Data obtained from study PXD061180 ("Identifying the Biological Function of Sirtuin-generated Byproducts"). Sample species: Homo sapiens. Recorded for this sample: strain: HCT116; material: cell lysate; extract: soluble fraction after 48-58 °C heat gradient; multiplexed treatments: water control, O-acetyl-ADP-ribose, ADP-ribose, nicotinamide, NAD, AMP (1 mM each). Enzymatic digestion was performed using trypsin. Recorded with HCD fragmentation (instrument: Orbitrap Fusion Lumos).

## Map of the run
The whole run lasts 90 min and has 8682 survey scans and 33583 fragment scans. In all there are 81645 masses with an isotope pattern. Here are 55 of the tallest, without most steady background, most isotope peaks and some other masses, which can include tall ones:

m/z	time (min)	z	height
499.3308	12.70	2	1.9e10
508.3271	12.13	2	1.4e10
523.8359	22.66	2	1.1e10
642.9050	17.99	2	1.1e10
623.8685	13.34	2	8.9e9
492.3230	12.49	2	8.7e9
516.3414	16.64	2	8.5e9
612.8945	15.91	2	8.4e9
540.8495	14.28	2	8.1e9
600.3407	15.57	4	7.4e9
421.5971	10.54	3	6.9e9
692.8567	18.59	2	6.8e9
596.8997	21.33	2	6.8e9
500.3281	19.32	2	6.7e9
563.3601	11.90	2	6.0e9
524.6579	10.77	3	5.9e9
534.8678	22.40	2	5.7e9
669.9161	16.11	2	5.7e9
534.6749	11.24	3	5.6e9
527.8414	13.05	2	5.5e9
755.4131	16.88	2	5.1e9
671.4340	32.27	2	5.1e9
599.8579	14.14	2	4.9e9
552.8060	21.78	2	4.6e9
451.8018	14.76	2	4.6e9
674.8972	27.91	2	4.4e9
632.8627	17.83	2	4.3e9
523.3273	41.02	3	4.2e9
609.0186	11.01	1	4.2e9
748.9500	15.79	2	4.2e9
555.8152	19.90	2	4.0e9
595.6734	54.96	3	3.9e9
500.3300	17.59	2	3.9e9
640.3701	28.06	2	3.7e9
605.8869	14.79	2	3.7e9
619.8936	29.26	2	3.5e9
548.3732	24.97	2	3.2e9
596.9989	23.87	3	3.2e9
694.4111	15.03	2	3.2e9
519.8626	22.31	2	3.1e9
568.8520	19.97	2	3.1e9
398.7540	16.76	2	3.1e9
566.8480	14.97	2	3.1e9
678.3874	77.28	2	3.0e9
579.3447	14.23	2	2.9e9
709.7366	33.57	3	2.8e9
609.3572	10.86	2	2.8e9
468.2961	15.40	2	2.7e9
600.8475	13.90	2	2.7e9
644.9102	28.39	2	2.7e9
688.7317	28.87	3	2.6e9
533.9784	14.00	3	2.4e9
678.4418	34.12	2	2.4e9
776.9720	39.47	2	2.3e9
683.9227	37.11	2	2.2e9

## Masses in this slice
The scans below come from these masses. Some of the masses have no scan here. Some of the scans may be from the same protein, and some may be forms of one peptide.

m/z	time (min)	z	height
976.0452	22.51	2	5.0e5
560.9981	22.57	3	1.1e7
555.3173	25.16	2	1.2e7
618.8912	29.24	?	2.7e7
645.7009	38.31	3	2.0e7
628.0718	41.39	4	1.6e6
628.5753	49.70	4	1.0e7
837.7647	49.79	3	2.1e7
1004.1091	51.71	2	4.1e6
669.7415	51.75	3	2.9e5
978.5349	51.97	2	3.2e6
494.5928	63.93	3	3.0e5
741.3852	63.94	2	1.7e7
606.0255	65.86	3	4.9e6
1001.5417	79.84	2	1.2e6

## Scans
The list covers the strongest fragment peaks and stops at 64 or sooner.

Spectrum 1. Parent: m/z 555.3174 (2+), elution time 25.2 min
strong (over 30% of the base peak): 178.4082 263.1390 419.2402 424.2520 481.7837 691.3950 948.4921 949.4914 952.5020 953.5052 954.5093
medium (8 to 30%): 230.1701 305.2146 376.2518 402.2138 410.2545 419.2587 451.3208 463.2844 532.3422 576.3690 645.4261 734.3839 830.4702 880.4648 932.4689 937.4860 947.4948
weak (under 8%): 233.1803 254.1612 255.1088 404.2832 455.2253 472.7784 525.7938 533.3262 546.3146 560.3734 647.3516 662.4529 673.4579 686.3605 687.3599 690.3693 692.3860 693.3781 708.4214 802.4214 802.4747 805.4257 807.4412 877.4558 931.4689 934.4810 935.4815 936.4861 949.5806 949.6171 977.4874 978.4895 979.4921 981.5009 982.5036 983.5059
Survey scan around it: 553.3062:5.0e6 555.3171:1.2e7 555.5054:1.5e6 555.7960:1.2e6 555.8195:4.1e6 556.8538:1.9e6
Sequence: [TMTpro]-ASLDRPF (confidence 0.98)
Fragment assignments:
ion	m/z
y2	263.1390
y3	419.2402
y5	647.3516
y6	734.3839
b1	376.2518
b2	463.2844
b3	576.3690
b4	691.3950
b5^2+	424.2520
b6^2+	472.7784
y3-NH3	402.2138
b5-NH3	830.4702
prec-H2O^2+	546.3146
cleaved tag	305.2146

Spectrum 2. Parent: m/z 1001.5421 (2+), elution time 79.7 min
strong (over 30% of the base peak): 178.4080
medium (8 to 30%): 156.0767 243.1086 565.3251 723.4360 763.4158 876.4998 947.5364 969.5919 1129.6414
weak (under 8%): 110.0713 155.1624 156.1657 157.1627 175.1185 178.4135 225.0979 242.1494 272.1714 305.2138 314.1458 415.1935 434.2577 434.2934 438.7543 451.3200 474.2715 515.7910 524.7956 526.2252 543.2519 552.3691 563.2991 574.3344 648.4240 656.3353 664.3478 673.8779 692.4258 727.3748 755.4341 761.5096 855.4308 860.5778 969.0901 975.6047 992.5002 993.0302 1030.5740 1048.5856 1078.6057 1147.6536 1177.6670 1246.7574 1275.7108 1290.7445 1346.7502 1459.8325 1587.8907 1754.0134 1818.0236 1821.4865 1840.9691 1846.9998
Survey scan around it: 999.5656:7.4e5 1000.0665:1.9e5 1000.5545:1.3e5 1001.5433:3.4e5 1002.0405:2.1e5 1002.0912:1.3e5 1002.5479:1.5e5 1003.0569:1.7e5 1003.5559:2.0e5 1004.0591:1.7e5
Sequence: [TMTpro]-EETVLATVQALQTASH (confidence 0.99)
Fragment assignments:
ion	m/z
y1	156.0767
y2	243.1086
y3	314.1458
y4	415.1935
y5	543.2519
y6	656.3353
y7	727.3748
y8	855.4308
b1	434.2577
b2	563.2991
b3	664.3478
b4	763.4158
b5	876.4998
b6	947.5364
b7	1048.5856
b8	1147.6536
b9	1275.7108
b10	1346.7502
b11	1459.8325
b12	1587.8907
b15	1846.9998
y2-H2O	225.0979
y5-NH3	526.2252
b7-H2O	1030.5740
b8-H2O	1129.6414
prec-NH3^2+	993.0302
immonium H	110.0713
cleaved tag	305.2138

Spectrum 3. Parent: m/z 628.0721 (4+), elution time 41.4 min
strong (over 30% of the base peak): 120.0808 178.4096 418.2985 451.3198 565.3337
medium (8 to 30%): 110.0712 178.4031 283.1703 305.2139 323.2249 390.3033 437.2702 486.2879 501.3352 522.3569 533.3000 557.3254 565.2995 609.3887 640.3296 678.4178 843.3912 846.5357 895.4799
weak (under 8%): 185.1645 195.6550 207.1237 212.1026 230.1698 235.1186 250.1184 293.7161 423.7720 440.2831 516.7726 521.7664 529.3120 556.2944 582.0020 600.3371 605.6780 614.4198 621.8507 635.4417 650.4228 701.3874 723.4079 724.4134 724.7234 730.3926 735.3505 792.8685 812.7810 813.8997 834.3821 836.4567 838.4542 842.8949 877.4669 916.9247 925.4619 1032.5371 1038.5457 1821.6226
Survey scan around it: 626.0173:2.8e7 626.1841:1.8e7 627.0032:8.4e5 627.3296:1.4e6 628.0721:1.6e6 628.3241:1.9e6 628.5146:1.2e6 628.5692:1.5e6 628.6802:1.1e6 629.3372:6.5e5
Sequence: [TMTpro]-IM[Oxidation]LFTNED[Dehydrated]NPHGNDSAK[TMTpro] (confidence 0.50); alternatively [TMTpro]-IM[Oxidation]LFTNE[Dehydrated]DNPHGNDSAK[TMTpro] (confidence 0.30); alternatively [TMTpro]-IM[Oxidation]LFT[Dehydrated]NEDNPHGNDSAK[TMTpro] (confidence 0.05); alternatively another sequence or form (confidence 0.15)
The peaks do not settle the modification site.
Fragment assignments (top candidate):
ion	m/z
y1	451.3198
y2	522.3569
y3	609.3887
y4	724.4134
y5	838.4542
y6	895.4799
y7	1032.5371
y7^2+	516.7726
y8^2+	565.2995
y11^2+	735.3505
y13^2+	842.8949
b1	418.2985
b2	565.3337
b3	678.4178
y6-H2O	877.4669
y8-H2O^2+	556.2944
y13-NH3^2+	834.3821
b2-CH4SO	501.3352
b3-CH4SO	614.4198
a1	390.3033
a3	650.4228
internal-PH-CO	207.1237
internal-NP	212.1026
internal-PH	235.1186
immonium H	110.0712
immonium F	120.0808
cleaved tag	305.2139

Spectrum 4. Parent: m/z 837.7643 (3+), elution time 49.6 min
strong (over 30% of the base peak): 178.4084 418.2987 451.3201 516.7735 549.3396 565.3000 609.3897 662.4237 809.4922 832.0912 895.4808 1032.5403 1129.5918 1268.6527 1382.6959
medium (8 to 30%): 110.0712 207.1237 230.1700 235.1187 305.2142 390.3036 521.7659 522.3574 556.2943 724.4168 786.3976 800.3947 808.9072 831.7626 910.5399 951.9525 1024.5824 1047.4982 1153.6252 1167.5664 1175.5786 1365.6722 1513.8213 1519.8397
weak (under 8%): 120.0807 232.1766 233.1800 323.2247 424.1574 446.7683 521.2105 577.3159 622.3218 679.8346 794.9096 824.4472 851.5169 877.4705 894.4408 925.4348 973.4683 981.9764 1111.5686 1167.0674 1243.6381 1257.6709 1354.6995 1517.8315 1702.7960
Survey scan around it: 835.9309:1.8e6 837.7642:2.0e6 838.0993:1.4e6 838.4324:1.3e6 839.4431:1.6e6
Sequence: [TMTpro]-IMLFTNEDNPHGNDSAK[TMTpro] (confidence 0.99)
Fragment assignments:
ion	m/z
y1	451.3201
y2	522.3574
y3	609.3897
y4	724.4168
y6	895.4808
y7	1032.5403
y7^2+	516.7735
y8	1129.5918
y8^2+	565.3000
y9	1243.6381
y9^2+	622.3218
y10^2+	679.8346
y13	1702.7960
y14^2+	925.4348
y15^2+	981.9764
y16^2+	1047.4982
b1	418.2987
b2	549.3396
b3	662.4237
b4	809.4922
b5	910.5399
b6	1024.5824
b7	1153.6252
b8	1268.6527
b9	1382.6959
b11^2+	808.9072
b13^2+	894.4408
b14^2+	951.9525
y6-H2O	877.4705
y8-H2O^2+	556.2943
y15-NH3^2+	973.4683
b9-NH3	1365.6722
b11-NH3^2+	800.3947
a1	390.3036
a9	1354.6995
prec-H2O^3+	831.7626
prec-NH3^3+	832.0912
internal-PH-CO	207.1237
internal-PH	235.1187
internal-HGND	424.1574
internal-PHGND	521.2105
immonium H	110.0712
immonium F	120.0807
cleaved tag	305.2142

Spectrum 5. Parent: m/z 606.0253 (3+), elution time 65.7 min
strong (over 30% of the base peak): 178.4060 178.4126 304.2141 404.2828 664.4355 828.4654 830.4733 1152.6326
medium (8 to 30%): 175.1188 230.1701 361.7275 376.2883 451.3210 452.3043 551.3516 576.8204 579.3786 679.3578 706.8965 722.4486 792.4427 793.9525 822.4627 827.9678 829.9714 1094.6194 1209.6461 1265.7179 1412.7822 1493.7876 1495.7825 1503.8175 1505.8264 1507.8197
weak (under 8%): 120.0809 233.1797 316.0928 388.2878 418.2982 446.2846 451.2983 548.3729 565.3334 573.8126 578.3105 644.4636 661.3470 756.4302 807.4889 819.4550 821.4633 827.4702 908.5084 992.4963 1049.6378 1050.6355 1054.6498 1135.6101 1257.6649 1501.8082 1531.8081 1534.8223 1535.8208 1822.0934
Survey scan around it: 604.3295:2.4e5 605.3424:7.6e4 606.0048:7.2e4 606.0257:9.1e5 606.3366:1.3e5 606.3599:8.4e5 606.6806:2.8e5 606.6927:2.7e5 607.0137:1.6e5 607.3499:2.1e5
Sequence: [TMTpro]-VFLPFADDK[TMTpro]R (confidence 0.99)
Fragment assignments:
ion	m/z
y1	175.1188
y2^2+	304.2141
y3	722.4486
y3^2+	361.7275
y5	908.5084
y7	1152.6326
y7^2+	576.8204
y8	1265.7179
y9	1412.7822
y9^2+	706.8965
b1	404.2828
b2	551.3516
b3	664.4355
b7	1094.6194
b8	1209.6461
y7-NH3	1135.6101
a1	376.2883
immonium F	120.0809

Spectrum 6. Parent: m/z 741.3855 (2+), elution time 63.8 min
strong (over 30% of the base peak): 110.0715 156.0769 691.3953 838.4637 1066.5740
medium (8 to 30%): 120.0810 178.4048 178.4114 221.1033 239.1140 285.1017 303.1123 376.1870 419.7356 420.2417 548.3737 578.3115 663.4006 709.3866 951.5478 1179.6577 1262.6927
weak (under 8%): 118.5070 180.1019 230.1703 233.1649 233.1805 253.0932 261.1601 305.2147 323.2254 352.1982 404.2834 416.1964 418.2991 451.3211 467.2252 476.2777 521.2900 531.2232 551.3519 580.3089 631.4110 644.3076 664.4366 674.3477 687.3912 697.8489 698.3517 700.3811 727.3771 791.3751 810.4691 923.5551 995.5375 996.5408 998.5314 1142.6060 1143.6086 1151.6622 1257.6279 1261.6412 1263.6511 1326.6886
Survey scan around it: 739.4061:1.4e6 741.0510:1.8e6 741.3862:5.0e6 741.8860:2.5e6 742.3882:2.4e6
Sequence: [TMTpro]-DTGIFLDLM[Oxidation]H (confidence 0.99)
Fragment assignments:
ion	m/z
y1	156.0769
y2	303.1123
y3	416.1964
y4	531.2232
y5	644.3076
y6	791.3751
b1	420.2417
b2	521.2900
b3	578.3115
b4	691.3953
b5	838.4637
b6	951.5478
b7	1066.5740
b8	1179.6577
b9	1326.6886
y2-CH4SO	239.1140
y2-H2O	285.1017
y3-CH4SO	352.1982
y4-CH4SO	467.2252
y5-CH4SO	580.3089
y6-CH4SO	727.3771
y9-CH4SO	998.5314
b9-CH4SO	1262.6927
a4	663.4006
a5	810.4691
a6	923.5551
a8	1151.6622
prec-CH4SO^2+	709.3866
internal-IF-CO	233.1649
internal-IF	261.1601
internal-FLD	376.1870
immonium H	110.0715
immonium F	120.0810
cleaved tag	305.2147

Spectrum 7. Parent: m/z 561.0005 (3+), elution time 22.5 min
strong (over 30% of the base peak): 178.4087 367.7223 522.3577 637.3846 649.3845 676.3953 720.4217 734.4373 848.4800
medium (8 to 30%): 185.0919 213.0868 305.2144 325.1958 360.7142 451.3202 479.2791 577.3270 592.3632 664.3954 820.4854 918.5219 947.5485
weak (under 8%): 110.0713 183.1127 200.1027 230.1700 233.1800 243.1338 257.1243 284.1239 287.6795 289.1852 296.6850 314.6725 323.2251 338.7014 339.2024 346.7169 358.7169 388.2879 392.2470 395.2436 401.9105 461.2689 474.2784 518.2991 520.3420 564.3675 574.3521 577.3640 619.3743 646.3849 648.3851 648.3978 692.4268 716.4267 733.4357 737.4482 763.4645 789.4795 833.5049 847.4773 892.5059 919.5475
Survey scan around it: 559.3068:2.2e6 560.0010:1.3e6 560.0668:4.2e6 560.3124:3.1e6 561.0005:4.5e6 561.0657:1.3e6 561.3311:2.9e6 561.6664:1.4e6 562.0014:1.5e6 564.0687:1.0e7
Sequence: [TMTpro]-SSLGAQVPDAK[TMTpro] (confidence 0.90)
Fragment assignments:
ion	m/z
y1	451.3202
y2	522.3577
y3	637.3846
y4	734.4373
y4^2+	367.7223
y5	833.5049
b1	392.2470
b2	479.2791
b3	592.3632
b4	649.3845
b5	720.4217
b6	848.4800
b7	947.5485
y3-H2O	619.3743
y4-H2O	716.4267
y4-H2O^2+	358.7169
b2-H2O	461.2689
b3-H2O	574.3521
a3	564.3675
a5	692.4268
a6	820.4854
a7	919.5475
internal-PD-CO	185.0919
internal-AQ	200.1027
internal-PD	213.0868
internal-GAQ	257.1243
internal-PDA	284.1239
cleaved tag	305.2144

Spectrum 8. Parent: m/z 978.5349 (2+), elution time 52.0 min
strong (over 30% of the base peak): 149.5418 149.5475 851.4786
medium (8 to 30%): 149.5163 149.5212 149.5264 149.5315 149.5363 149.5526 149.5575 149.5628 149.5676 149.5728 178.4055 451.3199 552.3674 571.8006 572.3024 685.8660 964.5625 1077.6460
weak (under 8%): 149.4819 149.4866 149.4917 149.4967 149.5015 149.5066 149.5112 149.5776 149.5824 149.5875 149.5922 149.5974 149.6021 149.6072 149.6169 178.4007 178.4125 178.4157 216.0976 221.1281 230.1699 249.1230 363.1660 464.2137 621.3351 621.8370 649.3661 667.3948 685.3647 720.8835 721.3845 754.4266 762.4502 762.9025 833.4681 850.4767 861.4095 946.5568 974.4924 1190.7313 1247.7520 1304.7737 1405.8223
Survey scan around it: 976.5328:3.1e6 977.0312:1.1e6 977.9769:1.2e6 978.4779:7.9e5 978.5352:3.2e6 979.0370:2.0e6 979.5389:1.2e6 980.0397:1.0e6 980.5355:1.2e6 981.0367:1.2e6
Sequence: TFNTSTGGLLLPSDTK[TMTpro] (confidence 0.99)
Fragment assignments:
ion	m/z
y1	451.3199
y2	552.3674
y3	667.3948
y4	754.4266
y5	851.4786
y6	964.5625
y7	1077.6460
y8	1190.7313
y9	1247.7520
y10	1304.7737
y11	1405.8223
b2	249.1230
b3	363.1660
b4	464.2137
y5-H2O	833.4681
y6-H2O	946.5568
b9-H2O	861.4095
b10-H2O	974.4924
a2	221.1281
internal-TGG	216.0976

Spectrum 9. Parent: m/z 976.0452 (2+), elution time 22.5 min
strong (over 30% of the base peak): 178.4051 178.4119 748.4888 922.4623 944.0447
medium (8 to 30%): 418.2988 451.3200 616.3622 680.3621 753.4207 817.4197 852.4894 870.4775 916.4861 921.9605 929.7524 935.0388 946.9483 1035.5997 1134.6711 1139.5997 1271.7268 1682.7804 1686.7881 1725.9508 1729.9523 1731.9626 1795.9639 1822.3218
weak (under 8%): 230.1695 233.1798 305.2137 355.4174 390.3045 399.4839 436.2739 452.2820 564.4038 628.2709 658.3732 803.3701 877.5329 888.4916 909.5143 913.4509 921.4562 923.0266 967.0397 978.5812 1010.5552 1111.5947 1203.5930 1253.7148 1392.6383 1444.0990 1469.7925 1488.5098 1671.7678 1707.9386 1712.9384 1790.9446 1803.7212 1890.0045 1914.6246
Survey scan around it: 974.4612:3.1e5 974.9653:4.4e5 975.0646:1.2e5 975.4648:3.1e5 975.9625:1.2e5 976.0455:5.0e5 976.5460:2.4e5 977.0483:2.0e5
Sequence: [TMTpro]-LM[Oxidation]DHVGTEPSIK[TMTpro] (confidence 0.99)
Fragment assignments:
ion	m/z
y1	451.3200
y2	564.4038
y4	748.4888
y5	877.5329
y6	978.5812
y7	1035.5997
y8	1134.6711
y9	1271.7268
b1	418.2988
b3	680.3621
b4	817.4197
b5	916.4861
b8	1203.5930
y9-H2O	1253.7148
y11-CH4SO	1469.7925
b3-CH4SO	616.3622
b4-CH4SO	753.4207
b5-CH4SO	852.4894
b6-CH4SO	909.5143
b7-CH4SO	1010.5552
b8-CH4SO	1139.5997
a1	390.3045
a5	888.4916
prec-CH4SO^2+	944.0447
prec-H2O^2+	967.0397
cleaved tag	305.2137

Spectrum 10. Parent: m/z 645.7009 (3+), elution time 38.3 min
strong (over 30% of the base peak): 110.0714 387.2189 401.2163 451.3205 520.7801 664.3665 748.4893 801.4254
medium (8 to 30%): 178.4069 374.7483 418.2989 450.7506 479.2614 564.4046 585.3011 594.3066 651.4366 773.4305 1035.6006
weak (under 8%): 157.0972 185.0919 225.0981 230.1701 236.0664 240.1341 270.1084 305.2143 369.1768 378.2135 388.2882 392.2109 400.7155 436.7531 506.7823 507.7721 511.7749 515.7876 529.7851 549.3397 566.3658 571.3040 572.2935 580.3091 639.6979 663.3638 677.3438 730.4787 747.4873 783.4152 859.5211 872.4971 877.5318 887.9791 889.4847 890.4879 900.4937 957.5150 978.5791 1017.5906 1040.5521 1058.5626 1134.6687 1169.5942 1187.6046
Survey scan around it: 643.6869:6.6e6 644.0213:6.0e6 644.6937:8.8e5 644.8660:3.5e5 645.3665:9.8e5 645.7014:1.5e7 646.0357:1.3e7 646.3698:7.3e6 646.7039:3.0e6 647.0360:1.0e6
Compared with scan 9, this peptide measures about 15.99 Da lighter. The peaks in common include scan 9's b1, y1, y2, y4, y5, y6, y7 and y8. Moved by the same mass: scan 9's b3 to 664.3665, b4 to 801.4254, b5 to 900.4937, b8 to 1187.6046.
Sequence: [TMTpro]-LMDHVGTEPSIK[TMTpro] (confidence 0.99)
Fragment assignments:
ion	m/z
y1	451.3205
y2	564.4046
y3	651.4366
y4	748.4893
y4^2+	374.7483
y5	877.5318
y6	978.5791
y7	1035.6006
y8	1134.6687
b1	418.2989
b2	549.3397
b3	664.3665
b4	801.4254
b4^2+	401.2163
b5	900.4937
b5^2+	450.7506
b6	957.5150
b6^2+	479.2614
b7	1058.5626
b7^2+	529.7851
b8	1187.6046
b8^2+	594.3066
y4-H2O	730.4787
y5-H2O	859.5211
y7-H2O	1017.5906
b4-H2O	783.4152
b4-H2O^2+	392.2109
b7-H2O	1040.5521
b7-H2O^2+	520.7801
b8-H2O	1169.5942
b8-H2O^2+	585.3011
b10-H2O^2+	677.3438
a4	773.4305
a5	872.4971
prec-H2O^3+	639.6979
internal-VG	157.0972
internal-PS	185.0919
immonium H	110.0714
cleaved tag	305.2143

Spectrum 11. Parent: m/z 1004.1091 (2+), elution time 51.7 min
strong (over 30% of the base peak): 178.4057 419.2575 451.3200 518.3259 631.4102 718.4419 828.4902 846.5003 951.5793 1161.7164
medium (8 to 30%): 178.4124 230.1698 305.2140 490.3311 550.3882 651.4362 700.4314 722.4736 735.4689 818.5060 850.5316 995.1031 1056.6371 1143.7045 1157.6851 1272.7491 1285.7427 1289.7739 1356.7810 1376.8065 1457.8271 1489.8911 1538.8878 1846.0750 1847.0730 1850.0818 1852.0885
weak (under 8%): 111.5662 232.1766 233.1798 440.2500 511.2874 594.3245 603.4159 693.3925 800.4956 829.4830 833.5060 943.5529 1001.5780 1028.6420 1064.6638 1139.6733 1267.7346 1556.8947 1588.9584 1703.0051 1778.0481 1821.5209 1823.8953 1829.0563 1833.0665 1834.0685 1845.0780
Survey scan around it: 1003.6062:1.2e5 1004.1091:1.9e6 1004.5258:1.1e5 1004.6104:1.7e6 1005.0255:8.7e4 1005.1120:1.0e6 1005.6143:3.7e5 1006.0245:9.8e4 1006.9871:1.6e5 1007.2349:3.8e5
Sequence: [TMTpro]-NVLSQPLTQATVK[TMTpro] (confidence 0.99)
Fragment assignments:
ion	m/z
y1	451.3200
y2	550.3882
y3	651.4362
y4	722.4736
y5	850.5316
y6	951.5793
y7	1064.6638
y8	1161.7164
y9	1289.7739
y10	1376.8065
y11	1489.8911
y12	1588.9584
b1	419.2575
b2	518.3259
b3	631.4102
b4	718.4419
b5	846.5003
b6	943.5529
b7	1056.6371
b8	1157.6851
b9	1285.7427
b10	1356.7810
b11	1457.8271
b12	1556.8947
y5-NH3	833.5060
y8-H2O	1143.7045
y9-NH3	1272.7491
b4-H2O	700.4314
b5-H2O	828.4902
b8-H2O	1139.6733
b9-H2O	1267.7346
b12-H2O	1538.8878
a2	490.3311
a3	603.4159
a5	818.5060
a7	1028.6420
prec-H2O^2+	995.1031
internal-QPLT	440.2500
internal-PLTQA	511.2874
cleaved tag	305.2140

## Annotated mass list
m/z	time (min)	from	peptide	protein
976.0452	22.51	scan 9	[TMTpro]-LM[Oxidation]DHVGTEPSIK[TMTpro]	RPN2
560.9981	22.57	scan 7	[TMTpro]-SSLGAQVPDAK[TMTpro]	RPN2
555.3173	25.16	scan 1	[TMTpro]-ASLDRPF	RPN2
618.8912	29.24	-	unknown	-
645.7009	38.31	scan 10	[TMTpro]-LMDHVGTEPSIK[TMTpro]	RPN2
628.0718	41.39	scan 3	[TMTpro]-IM[Oxidation]LFTNED[Dehydrated]NPHGNDSAK[TMTpro] (site uncertain)	XRCC6
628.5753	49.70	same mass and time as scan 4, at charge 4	[TMTpro]-IMLFTNEDNPHGNDSAK[TMTpro]	XRCC6
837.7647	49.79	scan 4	[TMTpro]-IMLFTNEDNPHGNDSAK[TMTpro]	XRCC6
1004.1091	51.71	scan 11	[TMTpro]-NVLSQPLTQATVK[TMTpro]	RPN2
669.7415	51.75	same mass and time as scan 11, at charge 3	[TMTpro]-NVLSQPLTQATVK[TMTpro]	RPN2
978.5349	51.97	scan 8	TFNTSTGGLLLPSDTK[TMTpro]	XRCC6
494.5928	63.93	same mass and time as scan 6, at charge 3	[TMTpro]-DTGIFLDLM[Oxidation]H	XRCC6
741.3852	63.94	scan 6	[TMTpro]-DTGIFLDLM[Oxidation]H	XRCC6
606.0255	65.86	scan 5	[TMTpro]-VFLPFADDK[TMTpro]R	XRCC6
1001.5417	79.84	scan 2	[TMTpro]-EETVLATVQALQTASH	RPN2

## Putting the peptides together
- Scans 1, 2, 7, 9, 10 and 11: 5 peptides of Dolichyl-diphosphooligosaccharide--protein glycosyltransferase subunit 2 (RPN2, P04844). These scans cover residues 39-45, 59-69, 155-170, 218-229 and 294-306 of its 631 residues.
- Scans 3, 4, 5, 6 and 8: 4 peptides of X-ray repair cross-complementing protein 6 (XRCC6, P12956). These scans cover residues 166-182, 195-204, 302-317 and 435-444 of its 609 residues.